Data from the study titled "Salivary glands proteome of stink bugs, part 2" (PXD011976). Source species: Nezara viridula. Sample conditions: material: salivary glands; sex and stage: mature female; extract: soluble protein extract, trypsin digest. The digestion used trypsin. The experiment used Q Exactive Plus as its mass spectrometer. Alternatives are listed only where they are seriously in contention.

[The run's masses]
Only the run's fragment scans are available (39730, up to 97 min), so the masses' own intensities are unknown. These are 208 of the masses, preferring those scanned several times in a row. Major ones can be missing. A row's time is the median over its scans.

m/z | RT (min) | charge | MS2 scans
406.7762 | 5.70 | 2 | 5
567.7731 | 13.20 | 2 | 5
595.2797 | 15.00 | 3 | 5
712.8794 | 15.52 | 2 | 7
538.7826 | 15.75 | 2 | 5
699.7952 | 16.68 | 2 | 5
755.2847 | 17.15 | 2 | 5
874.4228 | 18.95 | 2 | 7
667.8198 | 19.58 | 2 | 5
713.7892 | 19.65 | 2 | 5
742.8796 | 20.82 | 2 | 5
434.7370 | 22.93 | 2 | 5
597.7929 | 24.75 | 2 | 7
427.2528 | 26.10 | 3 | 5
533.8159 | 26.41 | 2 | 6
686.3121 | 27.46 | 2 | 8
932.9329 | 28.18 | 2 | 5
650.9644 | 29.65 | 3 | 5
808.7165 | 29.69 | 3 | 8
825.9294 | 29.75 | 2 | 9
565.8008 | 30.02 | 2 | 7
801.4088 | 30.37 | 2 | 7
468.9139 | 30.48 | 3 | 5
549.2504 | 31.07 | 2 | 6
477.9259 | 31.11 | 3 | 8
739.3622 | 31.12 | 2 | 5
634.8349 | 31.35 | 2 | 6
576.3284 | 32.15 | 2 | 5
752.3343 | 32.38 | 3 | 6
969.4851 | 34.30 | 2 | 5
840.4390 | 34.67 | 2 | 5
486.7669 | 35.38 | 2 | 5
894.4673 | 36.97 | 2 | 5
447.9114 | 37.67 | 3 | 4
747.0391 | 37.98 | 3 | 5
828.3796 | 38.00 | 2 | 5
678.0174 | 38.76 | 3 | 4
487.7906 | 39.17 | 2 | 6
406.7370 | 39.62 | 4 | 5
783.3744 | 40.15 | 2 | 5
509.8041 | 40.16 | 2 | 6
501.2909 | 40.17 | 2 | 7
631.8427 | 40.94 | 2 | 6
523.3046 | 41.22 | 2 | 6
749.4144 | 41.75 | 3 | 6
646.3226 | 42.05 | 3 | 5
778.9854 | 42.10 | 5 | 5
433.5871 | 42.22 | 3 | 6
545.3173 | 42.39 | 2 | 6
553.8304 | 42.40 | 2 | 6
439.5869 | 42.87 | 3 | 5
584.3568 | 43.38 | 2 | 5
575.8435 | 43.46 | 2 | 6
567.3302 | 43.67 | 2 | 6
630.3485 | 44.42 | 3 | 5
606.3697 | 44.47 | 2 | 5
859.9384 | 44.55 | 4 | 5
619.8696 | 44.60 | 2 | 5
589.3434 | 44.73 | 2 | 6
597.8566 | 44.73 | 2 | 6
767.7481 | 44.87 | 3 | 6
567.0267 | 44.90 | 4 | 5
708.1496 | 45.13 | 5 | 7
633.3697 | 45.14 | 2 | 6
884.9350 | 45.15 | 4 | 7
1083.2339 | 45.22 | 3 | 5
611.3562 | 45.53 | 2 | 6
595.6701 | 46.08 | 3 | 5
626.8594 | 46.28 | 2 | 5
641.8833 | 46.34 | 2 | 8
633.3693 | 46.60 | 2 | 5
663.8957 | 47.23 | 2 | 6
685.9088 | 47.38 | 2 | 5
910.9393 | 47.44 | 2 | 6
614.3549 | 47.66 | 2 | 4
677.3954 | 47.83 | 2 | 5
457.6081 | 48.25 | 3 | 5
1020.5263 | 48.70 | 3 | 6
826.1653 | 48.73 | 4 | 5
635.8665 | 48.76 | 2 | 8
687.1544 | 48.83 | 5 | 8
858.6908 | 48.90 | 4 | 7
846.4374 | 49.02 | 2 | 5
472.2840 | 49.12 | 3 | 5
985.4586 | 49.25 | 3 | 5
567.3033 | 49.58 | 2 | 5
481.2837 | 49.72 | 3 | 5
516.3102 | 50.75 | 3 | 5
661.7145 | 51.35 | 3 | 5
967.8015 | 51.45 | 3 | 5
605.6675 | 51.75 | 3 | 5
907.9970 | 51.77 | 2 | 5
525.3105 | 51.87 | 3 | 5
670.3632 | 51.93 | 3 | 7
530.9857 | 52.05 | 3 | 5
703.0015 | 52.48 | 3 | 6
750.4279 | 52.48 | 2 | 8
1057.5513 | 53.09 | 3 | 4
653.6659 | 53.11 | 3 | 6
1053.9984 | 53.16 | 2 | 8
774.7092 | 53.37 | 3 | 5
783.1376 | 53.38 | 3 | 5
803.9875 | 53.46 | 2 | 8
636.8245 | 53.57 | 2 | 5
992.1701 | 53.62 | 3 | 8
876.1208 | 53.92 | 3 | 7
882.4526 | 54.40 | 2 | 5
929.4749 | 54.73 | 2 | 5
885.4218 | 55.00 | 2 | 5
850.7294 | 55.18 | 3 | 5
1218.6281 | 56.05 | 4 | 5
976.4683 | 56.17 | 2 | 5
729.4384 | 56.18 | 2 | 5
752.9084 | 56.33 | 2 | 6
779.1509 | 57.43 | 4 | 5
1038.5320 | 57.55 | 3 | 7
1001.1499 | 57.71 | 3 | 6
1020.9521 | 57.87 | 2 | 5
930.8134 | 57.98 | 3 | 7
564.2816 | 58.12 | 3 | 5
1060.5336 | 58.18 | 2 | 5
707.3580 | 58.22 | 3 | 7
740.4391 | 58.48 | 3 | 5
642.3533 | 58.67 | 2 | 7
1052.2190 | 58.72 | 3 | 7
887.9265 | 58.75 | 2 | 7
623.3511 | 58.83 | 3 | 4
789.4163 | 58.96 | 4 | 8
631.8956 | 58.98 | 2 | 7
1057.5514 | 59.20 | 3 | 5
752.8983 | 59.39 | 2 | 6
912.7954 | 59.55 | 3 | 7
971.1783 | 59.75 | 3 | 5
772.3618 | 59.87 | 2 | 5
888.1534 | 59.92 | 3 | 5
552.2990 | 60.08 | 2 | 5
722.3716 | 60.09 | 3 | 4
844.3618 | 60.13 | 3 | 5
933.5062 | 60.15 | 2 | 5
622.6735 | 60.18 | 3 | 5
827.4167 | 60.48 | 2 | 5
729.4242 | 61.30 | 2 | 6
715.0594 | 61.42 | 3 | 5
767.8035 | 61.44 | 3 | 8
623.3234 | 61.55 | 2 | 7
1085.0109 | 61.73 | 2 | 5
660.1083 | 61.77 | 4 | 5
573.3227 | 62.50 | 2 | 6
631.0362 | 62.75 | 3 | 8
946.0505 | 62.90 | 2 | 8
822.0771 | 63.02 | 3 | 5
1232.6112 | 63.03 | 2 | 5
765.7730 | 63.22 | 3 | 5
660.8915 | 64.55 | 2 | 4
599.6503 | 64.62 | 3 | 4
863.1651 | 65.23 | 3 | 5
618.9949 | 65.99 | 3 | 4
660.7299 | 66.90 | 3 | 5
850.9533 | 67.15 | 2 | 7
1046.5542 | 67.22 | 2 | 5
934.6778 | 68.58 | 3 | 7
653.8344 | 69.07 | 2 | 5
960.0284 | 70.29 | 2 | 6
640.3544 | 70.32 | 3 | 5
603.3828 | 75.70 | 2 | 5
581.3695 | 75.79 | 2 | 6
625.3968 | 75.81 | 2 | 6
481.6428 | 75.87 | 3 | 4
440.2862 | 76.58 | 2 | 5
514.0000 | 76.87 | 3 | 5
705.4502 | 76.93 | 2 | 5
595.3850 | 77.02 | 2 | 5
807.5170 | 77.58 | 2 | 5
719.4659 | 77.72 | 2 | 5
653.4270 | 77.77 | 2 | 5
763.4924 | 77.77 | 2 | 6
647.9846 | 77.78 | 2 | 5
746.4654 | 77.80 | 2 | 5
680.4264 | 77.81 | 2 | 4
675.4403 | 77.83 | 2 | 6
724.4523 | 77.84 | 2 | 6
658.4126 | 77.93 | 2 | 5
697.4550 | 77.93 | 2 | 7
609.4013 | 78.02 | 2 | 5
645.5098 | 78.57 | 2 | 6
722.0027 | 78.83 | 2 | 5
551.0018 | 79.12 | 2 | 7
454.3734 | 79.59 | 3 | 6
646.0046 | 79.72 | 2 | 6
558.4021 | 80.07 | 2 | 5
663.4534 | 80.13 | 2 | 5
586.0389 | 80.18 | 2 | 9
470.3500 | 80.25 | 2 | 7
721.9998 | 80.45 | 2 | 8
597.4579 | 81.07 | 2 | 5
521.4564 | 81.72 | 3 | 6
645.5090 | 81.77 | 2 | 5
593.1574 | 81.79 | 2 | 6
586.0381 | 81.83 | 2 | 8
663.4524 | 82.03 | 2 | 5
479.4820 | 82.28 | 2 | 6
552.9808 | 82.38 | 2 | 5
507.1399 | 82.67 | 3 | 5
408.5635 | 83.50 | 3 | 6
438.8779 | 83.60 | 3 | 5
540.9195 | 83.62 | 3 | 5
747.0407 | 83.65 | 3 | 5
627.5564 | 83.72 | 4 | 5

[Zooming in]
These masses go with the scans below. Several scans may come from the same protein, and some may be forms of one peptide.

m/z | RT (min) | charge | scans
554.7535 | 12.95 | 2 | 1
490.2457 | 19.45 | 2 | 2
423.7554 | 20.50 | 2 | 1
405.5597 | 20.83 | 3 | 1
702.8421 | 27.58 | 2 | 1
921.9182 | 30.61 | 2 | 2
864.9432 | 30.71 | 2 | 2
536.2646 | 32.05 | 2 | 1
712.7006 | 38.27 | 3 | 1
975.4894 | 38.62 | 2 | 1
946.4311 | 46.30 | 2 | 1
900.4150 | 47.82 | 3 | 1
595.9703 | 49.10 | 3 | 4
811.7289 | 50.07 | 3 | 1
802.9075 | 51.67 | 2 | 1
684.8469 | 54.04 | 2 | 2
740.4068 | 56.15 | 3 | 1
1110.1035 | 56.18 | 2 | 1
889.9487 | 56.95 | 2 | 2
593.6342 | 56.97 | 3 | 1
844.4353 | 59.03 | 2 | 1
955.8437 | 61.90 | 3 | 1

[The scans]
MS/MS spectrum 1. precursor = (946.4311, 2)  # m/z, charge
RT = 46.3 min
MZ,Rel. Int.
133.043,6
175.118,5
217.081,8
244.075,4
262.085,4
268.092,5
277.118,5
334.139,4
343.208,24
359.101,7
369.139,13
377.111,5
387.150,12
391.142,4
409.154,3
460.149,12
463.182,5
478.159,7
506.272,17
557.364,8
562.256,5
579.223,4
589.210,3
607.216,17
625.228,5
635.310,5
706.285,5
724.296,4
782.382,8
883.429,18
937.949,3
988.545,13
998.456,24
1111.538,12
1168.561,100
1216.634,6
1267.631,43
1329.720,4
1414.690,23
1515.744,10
Ion assignments:
175.118,y1+
343.208,y3+
506.272,y4+
635.310,y5+
782.382,y6+
883.429,y7+
998.456,y8+
1111.538,y9+
1168.561,y10+
1267.631,y11+
1414.690,y12+
1515.744,y13+
217.081,b2+
377.111,b3+
478.159,b4+
625.228,b5+
724.296,b6+
359.101,b3-H2O+
460.149,b4-H2O+
607.216,b5-H2O+
706.285,b6-H2O+
244.075,internal-TC(+57.02)-H2O
262.085,internal-TC(+57.02)
277.118,internal-FE
391.142,internal-C(+57.02)TF-H2O
409.154,internal-C(+57.02)TF
133.043,immonium C(cam)
Best candidate: DTC(+57.02)TFVGLDTFEYPAR
Confidence: 99%

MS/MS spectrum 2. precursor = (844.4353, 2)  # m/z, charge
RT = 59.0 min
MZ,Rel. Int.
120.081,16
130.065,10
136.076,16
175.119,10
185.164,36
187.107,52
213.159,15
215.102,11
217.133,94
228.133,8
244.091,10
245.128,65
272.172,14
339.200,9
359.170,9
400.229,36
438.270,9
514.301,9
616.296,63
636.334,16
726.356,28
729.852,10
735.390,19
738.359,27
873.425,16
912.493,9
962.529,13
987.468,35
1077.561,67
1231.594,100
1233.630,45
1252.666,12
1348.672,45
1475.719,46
Ion assignments:
175.119,y1+
400.229,y3+
726.356,y5+
873.425,y6+
987.468,y7+
1231.594,y9+
616.296,y9++
1475.719,y11+
738.359,y11++
213.159,b2+
729.852,y11-NH3++
185.164,a2+
217.133,internal-PF-CO
245.128,internal-PF
359.170,internal-PFN
120.081,immonium F
136.076,immonium Y
Best candidate: VIPFPFNFYYPQR
Confidence: 99%

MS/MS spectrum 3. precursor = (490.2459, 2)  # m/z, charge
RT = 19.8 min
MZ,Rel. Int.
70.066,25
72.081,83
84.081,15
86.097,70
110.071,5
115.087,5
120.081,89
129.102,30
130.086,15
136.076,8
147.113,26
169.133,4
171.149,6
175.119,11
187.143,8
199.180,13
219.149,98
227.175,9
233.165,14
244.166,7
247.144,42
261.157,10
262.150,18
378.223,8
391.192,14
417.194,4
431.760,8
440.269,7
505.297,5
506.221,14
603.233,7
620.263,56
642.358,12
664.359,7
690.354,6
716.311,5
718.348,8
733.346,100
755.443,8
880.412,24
Ion assignments:
175.119,y1+
262.150,y2+
391.192,y3+
506.221,y4+
620.263,y5+
733.346,y6+
880.412,y7+
247.144,b2+
603.233,y5-NH3+
219.149,a2+
233.165,internal-FL-CO
261.157,internal-FL
72.081,immonium V
86.097,immonium L/I
120.081,immonium F
Best candidate: VFLNDESR
Confidence: 99%

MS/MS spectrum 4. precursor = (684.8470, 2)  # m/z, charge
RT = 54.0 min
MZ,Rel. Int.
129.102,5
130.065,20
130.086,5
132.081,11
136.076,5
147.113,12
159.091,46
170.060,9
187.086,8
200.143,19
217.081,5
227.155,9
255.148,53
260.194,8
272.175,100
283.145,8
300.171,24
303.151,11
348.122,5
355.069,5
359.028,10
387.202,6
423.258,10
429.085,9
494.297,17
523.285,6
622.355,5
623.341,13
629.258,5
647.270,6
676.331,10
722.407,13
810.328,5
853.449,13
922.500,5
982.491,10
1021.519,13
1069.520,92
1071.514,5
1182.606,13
Ion assignments:
147.113,y1+
260.194,y2+
423.258,y3+
494.297,y4+
623.341,y5+
722.407,y6+
853.449,y7+
982.491,y8+
1069.520,y9+
1182.606,y10+
300.171,b2+
387.202,b3+
129.102,y1-H2O+
130.086,y1-NH3+
272.175,a2+
676.331,parent-NH3++
217.081,internal-SE
348.122,internal-SEM
136.076,immonium Y
159.091,immonium W
Best candidate: WLSEMVEAYLK
Confidence: 99%

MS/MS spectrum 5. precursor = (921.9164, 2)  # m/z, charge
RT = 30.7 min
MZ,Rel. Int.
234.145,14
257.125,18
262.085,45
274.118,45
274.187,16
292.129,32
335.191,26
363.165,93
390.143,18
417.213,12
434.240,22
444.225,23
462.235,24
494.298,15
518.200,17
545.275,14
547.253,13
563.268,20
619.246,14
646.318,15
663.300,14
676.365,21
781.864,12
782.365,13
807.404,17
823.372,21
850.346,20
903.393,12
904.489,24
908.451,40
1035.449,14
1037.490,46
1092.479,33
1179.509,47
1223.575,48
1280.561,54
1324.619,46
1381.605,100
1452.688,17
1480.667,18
Ion assignments:
274.187,y2+
563.268,y4+
823.372,y6+
1035.449,y8+
1092.479,y9+
1179.509,y10+
1381.605,y12+
1480.667,y13+
292.129,b3+
363.165,b4+
462.235,b5+
1280.561,b13+
903.393,y7-NH3+
274.118,b3-H2O+
444.225,b5-H2O+
545.275,b6-H2O+
646.318,b7-H2O+
434.240,a5+
Best candidate: GSFAVTTSGDPPYC(+57.02)EVR
Confidence: 99%

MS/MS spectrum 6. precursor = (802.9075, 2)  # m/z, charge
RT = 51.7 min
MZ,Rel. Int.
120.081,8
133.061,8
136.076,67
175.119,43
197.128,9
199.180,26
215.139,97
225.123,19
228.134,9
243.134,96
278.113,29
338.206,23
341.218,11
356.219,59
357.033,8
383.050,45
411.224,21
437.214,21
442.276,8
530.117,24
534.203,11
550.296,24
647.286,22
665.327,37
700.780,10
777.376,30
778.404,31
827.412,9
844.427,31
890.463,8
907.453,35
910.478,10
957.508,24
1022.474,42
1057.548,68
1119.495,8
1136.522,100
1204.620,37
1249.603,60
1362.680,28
Ion assignments:
175.119,y1+
437.214,y3+
550.296,y4+
665.327,y5+
778.404,y6+
907.453,y7+
1022.474,y8+
1136.522,y9+
1249.603,y10+
1362.680,y11+
243.134,b2+
356.219,b3+
827.412,b7+
1119.495,y9-NH3+
225.123,b2-H2O+
338.206,b3-H2O+
215.139,a2+
228.134,internal-LN
341.218,internal-LLN
120.081,immonium F
Best candidate: EILLNDEIDLFDR
Confidence: 90%

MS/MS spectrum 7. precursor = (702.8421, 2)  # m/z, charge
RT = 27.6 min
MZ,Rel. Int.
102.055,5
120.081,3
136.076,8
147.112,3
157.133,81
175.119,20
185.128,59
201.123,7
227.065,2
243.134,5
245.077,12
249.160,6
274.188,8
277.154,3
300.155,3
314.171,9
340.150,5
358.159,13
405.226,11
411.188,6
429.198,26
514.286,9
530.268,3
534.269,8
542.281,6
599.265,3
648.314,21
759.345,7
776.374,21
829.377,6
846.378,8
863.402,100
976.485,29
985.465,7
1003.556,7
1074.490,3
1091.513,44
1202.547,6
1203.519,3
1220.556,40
Ion assignments:
175.119,y1+
274.188,y2+
405.226,y3+
534.269,y4+
648.314,y5+
776.374,y6+
863.402,y7+
976.485,y8+
1091.513,y9+
1220.556,y10+
185.128,b2+
314.171,b3+
429.198,b4+
542.281,b5+
759.345,y6-NH3+
846.378,y7-NH3+
1074.490,y9-NH3+
1202.547,y10-H2O+
1203.519,y10-NH3+
411.188,b4-H2O+
157.133,a2+
514.286,a5+
201.123,internal-LS
227.065,internal-ED-H2O
243.134,internal-LE
245.077,internal-ED
340.150,internal-LED-H2O
358.159,internal-LED
102.055,immonium E
Best candidate: ALEDLSQNEMVR
Confidence: 99%

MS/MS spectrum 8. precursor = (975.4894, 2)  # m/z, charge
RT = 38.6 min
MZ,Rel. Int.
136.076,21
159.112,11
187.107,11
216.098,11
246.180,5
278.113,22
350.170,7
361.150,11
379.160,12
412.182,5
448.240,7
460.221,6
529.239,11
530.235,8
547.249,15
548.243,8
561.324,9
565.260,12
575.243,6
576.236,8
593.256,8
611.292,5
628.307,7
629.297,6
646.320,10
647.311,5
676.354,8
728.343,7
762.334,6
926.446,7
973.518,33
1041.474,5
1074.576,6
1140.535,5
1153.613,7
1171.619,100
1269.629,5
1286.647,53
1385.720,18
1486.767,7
Ion assignments:
246.180,y2+
448.240,y4+
561.324,y5+
676.354,y6+
973.518,y9+
1074.576,y10+
1171.619,y11+
1286.647,y12+
1385.720,y13+
1486.767,y14+
187.107,b2+
350.170,b3+
565.260,b5+
1153.613,y11-H2O+
1269.629,y12-NH3+
547.249,b5-H2O+
548.243,b5-NH3+
646.320,b6-H2O+
647.311,b6-NH3+
762.334,b7-NH3+
159.112,a2+
216.098,internal-NT
278.113,internal-YN
361.150,internal-YNT-H2O
379.160,internal-YNT
136.076,immonium Y
Best candidate: SVYNTVDPTPSLDLSDVK
Confidence: 99%

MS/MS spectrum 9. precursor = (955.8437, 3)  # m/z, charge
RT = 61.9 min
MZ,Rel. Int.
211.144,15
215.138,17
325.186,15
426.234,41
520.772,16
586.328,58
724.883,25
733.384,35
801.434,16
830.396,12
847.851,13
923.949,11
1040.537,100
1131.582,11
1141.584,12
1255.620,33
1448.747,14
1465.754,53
Ion assignments:
586.328,y5+
830.396,y7+
1040.537,y9+
520.772,y9++
1141.584,y10+
1255.620,y11+
1465.754,y13+
733.384,y13++
1131.582,b10+
1448.747,y13-NH3+
724.883,y13-NH3++
211.144,internal-PL
325.186,internal-PIN
426.234,internal-PINT
Best candidate: LMPLLFESEALGVPINTPIEDPNVTR
Confidence: 90%

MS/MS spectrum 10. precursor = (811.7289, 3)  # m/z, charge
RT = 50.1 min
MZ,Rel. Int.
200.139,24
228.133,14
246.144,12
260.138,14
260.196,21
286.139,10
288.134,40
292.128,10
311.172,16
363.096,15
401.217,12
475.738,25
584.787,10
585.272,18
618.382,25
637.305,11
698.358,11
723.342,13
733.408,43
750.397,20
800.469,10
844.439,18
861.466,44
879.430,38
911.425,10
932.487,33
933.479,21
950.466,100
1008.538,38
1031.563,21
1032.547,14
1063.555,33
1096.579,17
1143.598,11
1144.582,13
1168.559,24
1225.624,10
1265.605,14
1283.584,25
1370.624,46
Ion assignments:
260.196,y2+
618.382,y6+
733.408,y7+
861.466,y8+
1008.538,y9+
1168.559,y10+
584.787,y10++
1283.584,y11+
1370.624,y12+
228.133,b2+
637.305,b7+
750.397,b8+
879.430,b9+
950.466,b10+
475.738,b10++
1063.555,b11+
1265.605,b13+
844.439,y8-NH3+
200.139,a2+
363.096,internal-SDC(+57.02)
Best candidate: NIGGHSALEAISDC(+57.02)FQDSSALLK
Confidence: 99%

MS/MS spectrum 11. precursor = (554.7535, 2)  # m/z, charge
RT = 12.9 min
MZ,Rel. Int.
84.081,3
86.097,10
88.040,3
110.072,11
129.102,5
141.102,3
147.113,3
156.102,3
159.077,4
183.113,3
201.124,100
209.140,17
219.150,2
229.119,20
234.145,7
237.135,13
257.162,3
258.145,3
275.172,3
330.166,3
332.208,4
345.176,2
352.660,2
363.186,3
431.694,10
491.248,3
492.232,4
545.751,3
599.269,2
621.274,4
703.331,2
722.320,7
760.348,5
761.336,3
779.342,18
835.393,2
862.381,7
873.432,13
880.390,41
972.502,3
Ion assignments:
147.113,y1+
234.145,y2+
363.186,y3+
492.232,y4+
621.274,y5+
722.320,y6+
779.342,y7+
880.390,y8+
229.119,b2+
330.166,b3+
129.102,y1-H2O+
345.176,y3-H2O+
352.660,y6-H2O++
761.336,y7-H2O+
862.381,y8-H2O+
431.694,y8-H2O++
599.269,b6-H2O+
88.040,a1+
201.124,a2+
545.751,parent-H2O++
159.077,internal-TG
84.081,immonium K-NH3
86.097,immonium L/I
Best candidate: DITGTEEESK
Confidence: 99%
Probably co-isolated: HVLGPDTDQK [z=2] - b2+ 237.135, y2+ 275.172, y4+ 491.248, y6+ 703.331, y7+ 760.348, b8+ 835.393, y8+ 873.432, y9+ 972.502

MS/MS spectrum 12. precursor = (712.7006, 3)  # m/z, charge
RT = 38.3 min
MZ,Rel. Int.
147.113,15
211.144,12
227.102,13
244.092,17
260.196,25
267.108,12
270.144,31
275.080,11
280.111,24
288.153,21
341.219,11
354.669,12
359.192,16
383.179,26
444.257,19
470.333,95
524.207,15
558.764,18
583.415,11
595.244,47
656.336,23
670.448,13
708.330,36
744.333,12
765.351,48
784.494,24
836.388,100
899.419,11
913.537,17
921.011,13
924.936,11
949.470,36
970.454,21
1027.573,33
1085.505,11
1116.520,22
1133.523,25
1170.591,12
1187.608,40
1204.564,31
Ion assignments:
147.113,y1+
260.196,y2+
470.333,y4+
583.415,y5+
670.448,y6+
784.494,y7+
913.537,y8+
1027.573,y9+
1187.608,y10+
267.108,b2+
524.207,b5+
595.244,b6+
708.330,b7+
354.669,b7++
765.351,b8+
383.179,b8++
836.388,b9+
949.470,b10+
1170.591,y10-NH3+
211.144,internal-LP
244.092,internal-NE
275.080,internal-C(+57.02)N
Best candidate: HEAGEAIGAIC(+57.02)NENSLPILK
Confidence: 90%

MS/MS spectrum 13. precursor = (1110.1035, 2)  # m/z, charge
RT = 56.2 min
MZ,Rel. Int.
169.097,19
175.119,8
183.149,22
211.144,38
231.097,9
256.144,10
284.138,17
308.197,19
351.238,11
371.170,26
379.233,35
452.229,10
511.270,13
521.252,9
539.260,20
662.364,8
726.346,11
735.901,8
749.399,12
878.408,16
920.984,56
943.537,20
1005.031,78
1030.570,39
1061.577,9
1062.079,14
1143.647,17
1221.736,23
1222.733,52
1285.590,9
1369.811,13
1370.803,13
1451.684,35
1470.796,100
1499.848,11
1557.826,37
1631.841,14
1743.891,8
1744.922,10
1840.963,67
Ion assignments:
175.119,y1+
943.537,y8+
1030.570,y9+
1143.647,y10+
1470.796,y13+
735.901,y13++
1557.826,y14+
1840.963,y16+
920.984,y16++
1005.031,y18++
1061.577,y19++
211.144,b2+
308.197,b3+
379.233,b4+
662.364,b6+
749.399,b7+
183.149,a2+
351.238,a4+
169.097,internal-PA
231.097,internal-TE
256.144,internal-PW-CO
284.138,internal-PW
371.170,internal-PWS
452.229,internal-PAPW
539.260,internal-PAPWS
1062.079,y19++ 13C
Best candidate: PLPAPWSPTEISPNVMLITR
Confidence: 99%

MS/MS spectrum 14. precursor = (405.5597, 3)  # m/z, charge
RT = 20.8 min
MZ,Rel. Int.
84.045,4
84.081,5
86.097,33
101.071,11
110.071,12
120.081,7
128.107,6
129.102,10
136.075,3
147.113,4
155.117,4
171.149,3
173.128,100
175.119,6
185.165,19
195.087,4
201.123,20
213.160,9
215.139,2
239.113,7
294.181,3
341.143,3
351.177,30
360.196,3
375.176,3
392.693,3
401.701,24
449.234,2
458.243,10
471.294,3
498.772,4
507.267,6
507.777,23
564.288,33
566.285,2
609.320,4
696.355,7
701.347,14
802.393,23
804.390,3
Ion assignments:
175.119,y1+
360.196,y3+
507.267,y4+
564.288,y5+
701.347,y6+
351.177,y6++
802.393,y7+
401.701,y7++
458.243,y8++
507.777,y9++
201.123,b2+
392.693,y7-H2O++
449.234,y8-H2O++
498.772,y9-H2O++
173.128,a2+
185.165,internal-VI-CO
195.087,internal-HG
213.160,internal-VI
215.139,internal-IT
239.113,internal-TH
86.097,immonium L/I
110.071,immonium H
120.081,immonium F
Best candidate: TVVITHGFANR
Confidence: 99%

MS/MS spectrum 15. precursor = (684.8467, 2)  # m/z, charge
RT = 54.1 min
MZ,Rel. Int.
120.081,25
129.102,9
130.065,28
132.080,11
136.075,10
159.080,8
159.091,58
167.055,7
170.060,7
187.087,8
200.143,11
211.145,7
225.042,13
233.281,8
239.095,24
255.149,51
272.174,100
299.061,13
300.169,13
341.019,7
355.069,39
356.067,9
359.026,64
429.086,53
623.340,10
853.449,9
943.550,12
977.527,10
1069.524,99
The same precursor as scan 4 and at about the same time. Shared peaks include scan 4's b2+, y5+, y7+ and y9+.
Ion assignments:
623.340,y5+
853.449,y7+
1069.524,y9+
300.169,b2+
129.102,y1-H2O+
272.174,a2+
136.075,immonium Y
159.091,immonium W
Best candidate: WLSEMVEAYLK
Confidence: 90%

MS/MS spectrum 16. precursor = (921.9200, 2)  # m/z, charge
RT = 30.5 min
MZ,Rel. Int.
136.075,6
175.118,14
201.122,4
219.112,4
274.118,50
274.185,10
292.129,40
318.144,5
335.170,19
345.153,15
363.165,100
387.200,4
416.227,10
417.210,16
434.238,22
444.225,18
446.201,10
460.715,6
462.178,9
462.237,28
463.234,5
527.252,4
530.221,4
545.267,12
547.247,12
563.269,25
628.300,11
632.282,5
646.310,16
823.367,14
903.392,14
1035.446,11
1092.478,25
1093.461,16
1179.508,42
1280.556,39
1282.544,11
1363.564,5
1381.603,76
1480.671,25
Same precursor as scan 5 and at about the same time. The peaks in common include scan 5's y2+, y4+, y6+, y8+, y9+, y10+, y12+ and y13+.
Ion assignments:
175.118,y1+
274.185,y2+
563.269,y4+
823.367,y6+
1035.446,y8+
1092.478,y9+
1179.508,y10+
1381.603,y12+
1480.671,y13+
292.129,b3+
363.165,b4+
462.237,b5+
1280.556,b13+
903.392,y7-NH3+
274.118,b3-H2O+
345.153,b4-H2O+
444.225,b5-H2O+
545.267,b6-H2O+
646.310,b7-H2O+
335.170,a4+
434.238,a5+
201.122,internal-VT
219.112,internal-FA
136.075,immonium Y
Best candidate: GSFAVTTSGDPPYC(+57.02)EVR
Confidence: 99%

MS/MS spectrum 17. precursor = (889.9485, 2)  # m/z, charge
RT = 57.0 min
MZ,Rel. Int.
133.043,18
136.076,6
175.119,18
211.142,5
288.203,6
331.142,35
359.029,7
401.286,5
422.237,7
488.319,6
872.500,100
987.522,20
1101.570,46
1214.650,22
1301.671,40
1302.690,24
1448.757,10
Ion assignments:
175.119,y1+
288.203,y2+
401.286,y3+
488.319,y4+
872.500,y7+
987.522,y8+
1101.570,y9+
1214.650,y10+
1301.671,y11+
1448.757,y12+
331.142,b3+
133.043,immonium C(cam)
Best candidate: LGC(+57.02)FSLNDPWTSLIR
Confidence: 99%

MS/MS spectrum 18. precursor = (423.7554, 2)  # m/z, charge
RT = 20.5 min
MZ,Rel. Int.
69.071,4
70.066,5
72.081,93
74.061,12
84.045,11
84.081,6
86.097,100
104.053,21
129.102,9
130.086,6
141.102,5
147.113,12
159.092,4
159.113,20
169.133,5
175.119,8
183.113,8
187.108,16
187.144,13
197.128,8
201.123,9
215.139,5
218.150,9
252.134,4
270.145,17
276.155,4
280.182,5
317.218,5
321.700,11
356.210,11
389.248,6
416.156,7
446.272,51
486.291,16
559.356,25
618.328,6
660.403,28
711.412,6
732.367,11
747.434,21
Ion assignments:
175.119,y1+
389.248,y3+
446.272,y4+
559.356,y5+
280.182,y5++
660.403,y6+
747.434,y7+
187.108,b2+
321.700,y6-H2O++
270.145,b3-H2O+
159.113,a2+
187.144,internal-TL-CO
197.128,internal-TL-H2O
215.139,internal-TL
72.081,immonium V
74.061,immonium T
86.097,immonium L/I
Best candidate: VSTLGTLR
Confidence: 99%

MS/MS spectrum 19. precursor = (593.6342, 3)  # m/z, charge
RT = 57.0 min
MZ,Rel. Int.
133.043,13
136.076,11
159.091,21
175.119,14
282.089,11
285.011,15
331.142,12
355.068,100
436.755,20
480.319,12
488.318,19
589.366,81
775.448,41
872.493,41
The same neutral mass as scan 17, in a different charge state and at about the same time. Recurring here: scan 17's b3+, y1+, y4+ and y7+.
Ion assignments:
175.119,y1+
488.318,y4+
589.366,y5+
775.448,y6+
872.493,y7+
436.755,y7++
331.142,b3+
133.043,immonium C(cam)
159.091,immonium W
Best candidate: LGC(+57.02)FSLNDPWTSLIR
Confidence: 90%

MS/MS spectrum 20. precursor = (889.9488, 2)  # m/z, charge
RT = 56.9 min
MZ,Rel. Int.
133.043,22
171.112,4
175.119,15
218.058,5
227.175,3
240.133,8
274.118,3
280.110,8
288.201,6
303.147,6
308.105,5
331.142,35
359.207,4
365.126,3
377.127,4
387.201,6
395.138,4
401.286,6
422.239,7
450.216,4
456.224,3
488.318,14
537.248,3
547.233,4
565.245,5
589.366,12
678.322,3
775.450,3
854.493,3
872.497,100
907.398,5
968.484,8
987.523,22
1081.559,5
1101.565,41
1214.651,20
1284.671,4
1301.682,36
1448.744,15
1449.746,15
Same precursor as scan 17 and at about the same time. Shared peaks include that scan's y3+, y4+, y7+, y8+, y9+, y10+, y11+ and y12+.
Ion assignments:
175.119,y1+
288.201,y2+
401.286,y3+
488.318,y4+
589.366,y5+
775.450,y6+
872.497,y7+
987.523,y8+
1101.565,y9+
1214.651,y10+
1301.682,y11+
1448.744,y12+
171.112,b2+
331.142,b3+
565.245,b5+
678.322,b6+
907.398,b8+
854.493,y7-H2O+
547.233,b5-H2O+
303.147,a3+
537.248,a5+
218.058,internal-GC(+57.02)
227.175,internal-LI
280.110,internal-C(+57.02)F-CO
308.105,internal-C(+57.02)F
365.126,internal-GC(+57.02)F
377.127,internal-C(+57.02)FS-H2O
395.138,internal-C(+57.02)FS
133.043,immonium C(cam)
1449.746,y12+ 13C
Best candidate: LGC(+57.02)FSLNDPWTSLIR
Confidence: 99%

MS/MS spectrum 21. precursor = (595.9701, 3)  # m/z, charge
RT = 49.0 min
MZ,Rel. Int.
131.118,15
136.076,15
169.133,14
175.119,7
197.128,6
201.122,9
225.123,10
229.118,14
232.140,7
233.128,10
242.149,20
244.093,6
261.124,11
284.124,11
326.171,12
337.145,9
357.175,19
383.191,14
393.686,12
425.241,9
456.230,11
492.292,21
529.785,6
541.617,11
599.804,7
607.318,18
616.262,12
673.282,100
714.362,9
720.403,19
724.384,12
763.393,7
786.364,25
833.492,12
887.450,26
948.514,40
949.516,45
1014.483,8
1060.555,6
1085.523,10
Ion assignments:
175.119,y1+
232.140,y2+
456.230,y4+
616.262,y5+
673.282,y6+
337.145,y6++
786.364,y7+
393.686,y7++
1014.483,y9+
1085.523,y10+
599.804,y11++
763.393,y14++
541.617,y15+++
261.124,b2+
887.450,b8+
233.128,a2+
169.133,internal-PV-CO
197.128,internal-PV
201.122,internal-VE-CO
229.118,internal-VE
326.171,internal-PVE
425.241,internal-PVEV
136.076,immonium Y
Best candidate: YPVEVIADLIGC(+57.02)SHGR
Confidence: 99%
Probably co-isolated: LQDLLDGFIR [z=2] - b2+ 242.149, b3+ 357.175, y4+ 492.292, y5+ 607.318, y6+ 720.403, y7+ 833.492, y8+ 948.514

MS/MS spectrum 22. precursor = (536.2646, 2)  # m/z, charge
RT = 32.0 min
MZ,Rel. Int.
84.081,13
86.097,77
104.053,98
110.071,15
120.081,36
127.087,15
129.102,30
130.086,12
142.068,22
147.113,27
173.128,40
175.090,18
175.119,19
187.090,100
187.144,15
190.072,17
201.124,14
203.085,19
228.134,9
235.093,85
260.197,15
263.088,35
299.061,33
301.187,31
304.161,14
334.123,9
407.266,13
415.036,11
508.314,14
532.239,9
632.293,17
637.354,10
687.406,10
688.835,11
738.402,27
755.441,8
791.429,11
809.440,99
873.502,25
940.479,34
Ion assignments:
147.113,y1+
260.197,y2+
407.266,y3+
508.314,y4+
637.354,y5+
738.402,y6+
809.440,y7+
940.479,y8+
263.088,b2+
334.123,b3+
129.102,y1-H2O+
130.086,y1-NH3+
791.429,y7-H2O+
235.093,a2+
175.090,internal-MA-CO
203.085,internal-MA
84.081,immonium K-NH3
86.097,immonium L/I
104.053,immonium M
120.081,immonium F
Best candidate: MMATETFLK
Confidence: 99%

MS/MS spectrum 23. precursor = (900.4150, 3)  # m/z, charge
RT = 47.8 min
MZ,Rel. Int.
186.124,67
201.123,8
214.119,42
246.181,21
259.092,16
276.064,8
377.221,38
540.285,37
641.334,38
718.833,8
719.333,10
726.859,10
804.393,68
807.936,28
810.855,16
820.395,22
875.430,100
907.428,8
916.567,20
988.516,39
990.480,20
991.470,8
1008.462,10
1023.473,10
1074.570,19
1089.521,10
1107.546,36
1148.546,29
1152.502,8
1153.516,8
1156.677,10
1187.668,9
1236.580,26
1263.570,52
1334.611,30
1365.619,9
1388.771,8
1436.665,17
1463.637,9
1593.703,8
Ion assignments:
246.181,y2+
377.221,y3+
540.285,y4+
641.334,y5+
804.393,y6+
875.430,y7+
988.516,y8+
1148.546,y9+
1263.570,y10+
1334.611,y11+
1463.637,y12+
214.119,b2+
820.395,b8+
907.428,b9+
1008.462,b10+
1107.546,b11+
1236.580,b12+
1365.619,b13+
1436.665,b14+
718.833,b14++
1089.521,b11-H2O+
186.124,a2+
201.123,internal-LS
259.092,internal-EE
276.064,internal-DC(+57.02)
719.333,b14++ 13C
Best candidate: NVSPDHGLSTVEEADC(+57.02)LAYTYMVK
Confidence: 99%

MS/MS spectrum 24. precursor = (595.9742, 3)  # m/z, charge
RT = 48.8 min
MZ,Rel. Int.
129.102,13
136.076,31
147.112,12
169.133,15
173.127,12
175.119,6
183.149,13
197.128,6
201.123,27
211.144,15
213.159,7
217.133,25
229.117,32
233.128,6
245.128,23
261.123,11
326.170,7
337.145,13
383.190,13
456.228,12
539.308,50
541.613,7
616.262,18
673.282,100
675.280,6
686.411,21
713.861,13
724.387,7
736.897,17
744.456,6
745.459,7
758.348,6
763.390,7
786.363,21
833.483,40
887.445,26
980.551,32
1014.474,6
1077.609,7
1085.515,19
The same precursor as scan 21 and at about the same time. The peaks in common include that scan's y5+, y6+, y6++, y7+, y9+, y10+, y14++ and y15+++.
Ion assignments:
175.119,y1+
456.228,y4+
616.262,y5+
673.282,y6+
337.145,y6++
786.363,y7+
1014.474,y9+
1085.515,y10+
713.861,y13++
763.390,y14++
541.613,y15+++
261.123,b2+
887.445,b8+
233.128,a2+
169.133,internal-PV-CO
197.128,internal-PV
201.123,internal-VE-CO
213.159,internal-VI
229.117,internal-VE
326.170,internal-PVE
136.076,immonium Y
Best candidate: YPVEVIADLIGC(+57.02)SHGR
Confidence: 90%

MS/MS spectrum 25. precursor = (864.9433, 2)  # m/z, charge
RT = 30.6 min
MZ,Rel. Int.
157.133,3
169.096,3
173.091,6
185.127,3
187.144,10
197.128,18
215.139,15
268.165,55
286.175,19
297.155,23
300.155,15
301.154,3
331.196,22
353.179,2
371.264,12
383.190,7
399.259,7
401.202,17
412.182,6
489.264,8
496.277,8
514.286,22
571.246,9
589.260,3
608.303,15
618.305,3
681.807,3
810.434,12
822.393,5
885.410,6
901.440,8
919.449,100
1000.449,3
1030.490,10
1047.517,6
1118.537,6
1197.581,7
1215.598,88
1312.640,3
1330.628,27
Ion assignments:
331.196,y3+
489.264,y5+
618.305,y6+
822.393,y8+
919.449,y9+
1047.517,y10+
1118.537,y11+
1215.598,y12+
608.303,y12++
1330.628,y13+
215.139,b2+
286.175,b3+
399.259,b4+
514.286,b5+
810.434,b8+
901.440,y9-H2O+
1030.490,y10-NH3+
1197.581,y12-H2O+
197.128,b2-H2O+
268.165,b3-H2O+
496.277,b5-H2O+
187.144,a2+
371.264,a4+
157.133,internal-AL-CO
169.096,internal-PA
173.091,internal-TA
185.127,internal-AL
297.155,internal-PAQ
300.155,internal-ALD
401.202,internal-TALD
412.182,internal-DPAQ
589.260,internal-PGFEGT
Best candidate: LTALDPAQPGFEGTPSK
Confidence: 99%

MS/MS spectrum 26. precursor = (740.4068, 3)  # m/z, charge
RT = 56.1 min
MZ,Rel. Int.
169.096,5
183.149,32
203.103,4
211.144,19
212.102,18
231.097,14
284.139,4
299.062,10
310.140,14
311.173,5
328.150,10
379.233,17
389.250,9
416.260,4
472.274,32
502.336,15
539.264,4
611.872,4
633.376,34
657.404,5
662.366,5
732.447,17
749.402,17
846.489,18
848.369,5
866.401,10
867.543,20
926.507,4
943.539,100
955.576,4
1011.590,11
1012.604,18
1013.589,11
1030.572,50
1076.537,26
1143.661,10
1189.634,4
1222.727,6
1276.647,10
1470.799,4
The same neutral mass as scan 13, in a different charge state and at about the same time. Recurring here: that scan's b2+, b4+, b6+, b7+, y8+, y9+, y10+ and y13+.
Ion assignments:
389.250,y3+
502.336,y4+
633.376,y5+
732.447,y6+
846.489,y7+
943.539,y8+
472.274,y8++
1030.572,y9+
1143.661,y10+
1470.799,y13+
211.144,b2+
379.233,b4+
662.366,b6+
749.402,b7+
1076.537,b10+
1189.634,b11+
1276.647,b12+
926.507,y8-NH3+
183.149,a2+
169.096,internal-PA
203.103,internal-TE-CO
212.102,internal-PN
231.097,internal-TE
284.139,internal-PW
310.140,internal-PTE-H2O
311.173,internal-PNV
328.150,internal-PTE
539.264,internal-PAPWS
Best candidate: PLPAPWSPTEISPNVMLITR
Confidence: 90%

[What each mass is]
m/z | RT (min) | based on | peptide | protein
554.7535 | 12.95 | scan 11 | DITGTEEESK | Lipase domain-containing protein (A0A9P0HT25)
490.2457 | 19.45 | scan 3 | VFLNDESR | Deoxyhypusine hydroxylase (A0A9P0HJA9)
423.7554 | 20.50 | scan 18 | VSTLGTLR | Lipase domain-containing protein (A0A9P0HT25)
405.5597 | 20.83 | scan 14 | TVVITHGFANR | Lipase domain-containing protein (A0A9P0HT25)
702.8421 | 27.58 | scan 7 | ALEDLSQNEMVR | Deoxyhypusine hydroxylase (A0A9P0HJA9)
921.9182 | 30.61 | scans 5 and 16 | GSFAVTTSGDPPYC(+57.02)EVR | Lipase domain-containing protein (A0A9P0HT25)
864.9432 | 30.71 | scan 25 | LTALDPAQPGFEGTPSK | Lipase domain-containing protein (A0A9P0HT25)
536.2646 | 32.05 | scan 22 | MMATETFLK | Lipase domain-containing protein (A0A9P0HT25)
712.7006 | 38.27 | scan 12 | HEAGEAIGAIC(+57.02)NENSLPILK | Deoxyhypusine hydroxylase (A0A9P0HJA9)
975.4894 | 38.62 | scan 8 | SVYNTVDPTPSLDLSDVK | Deoxyhypusine hydroxylase (A0A9P0HJA9)
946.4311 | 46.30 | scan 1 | DTC(+57.02)TFVGLDTFEYPAR | Lipase domain-containing protein (A0A9P0HT25)
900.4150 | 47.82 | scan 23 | NVSPDHGLSTVEEADC(+57.02)LAYTYMVK | Metaxin (A0A9P0HQB6)
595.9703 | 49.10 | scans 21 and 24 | YPVEVIADLIGC(+57.02)SHGR | Lipase domain-containing protein (A0A9P0HT25)
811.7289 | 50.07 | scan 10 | NIGGHSALEAISDC(+57.02)FQDSSALLK | Deoxyhypusine hydroxylase (A0A9P0HJA9)
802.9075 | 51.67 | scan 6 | EILLNDEIDLFDR | Deoxyhypusine hydroxylase (A0A9P0HJA9)
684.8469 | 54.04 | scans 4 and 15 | WLSEMVEAYLK | Lipase domain-containing protein (A0A9P0HT25)
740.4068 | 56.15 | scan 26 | PLPAPWSPTEISPNVMLITR | Lipase domain-containing protein (A0A9P0HT25)
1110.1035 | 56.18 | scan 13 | PLPAPWSPTEISPNVMLITR | Lipase domain-containing protein (A0A9P0HT25)
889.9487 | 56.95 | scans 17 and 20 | LGC(+57.02)FSLNDPWTSLIR | Lipase domain-containing protein (A0A9P0HT25)
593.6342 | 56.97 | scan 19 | LGC(+57.02)FSLNDPWTSLIR | Lipase domain-containing protein (A0A9P0HT25)
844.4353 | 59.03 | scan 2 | VIPFPFNFYYPQR | Metaxin (A0A9P0HQB6)
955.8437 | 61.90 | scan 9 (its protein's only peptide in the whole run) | LMPLLFESEALGVPINTPIEDPNVTR | Uncharacterized protein (A0A9P0MS42) (rests on one peptide)

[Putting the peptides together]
- Scans 1, 4, 5, 11, 13, 14, 15, 16, 17, 18, 19, 20, 21, 22, 24, 25 and 26: 11 peptides of Lipase domain-containing protein (NEZAVI_LOCUS15200, A0A9P0HT25). These scans cover residues 54-63, 69-103, 132-142, 147-157, 236-252, 318-333, 354-370 and 385-417 of its 451 residues.
- Scans 2 and 23: 2 peptides of Metaxin (NEZAVI_LOCUS13732, A0A9P0HQB6). These scans cover residues 79-102 and 131-143 of its 332 residues.
- Scans 3, 6, 7, 8, 10 and 12: 6 peptides of Deoxyhypusine hydroxylase (NEZAVI_LOCUS11356, A0A9P0HJA9). These scans cover residues 34-56, 90-109, 142-159, 163-175, 228-239 and 260-267 of its 300 residues.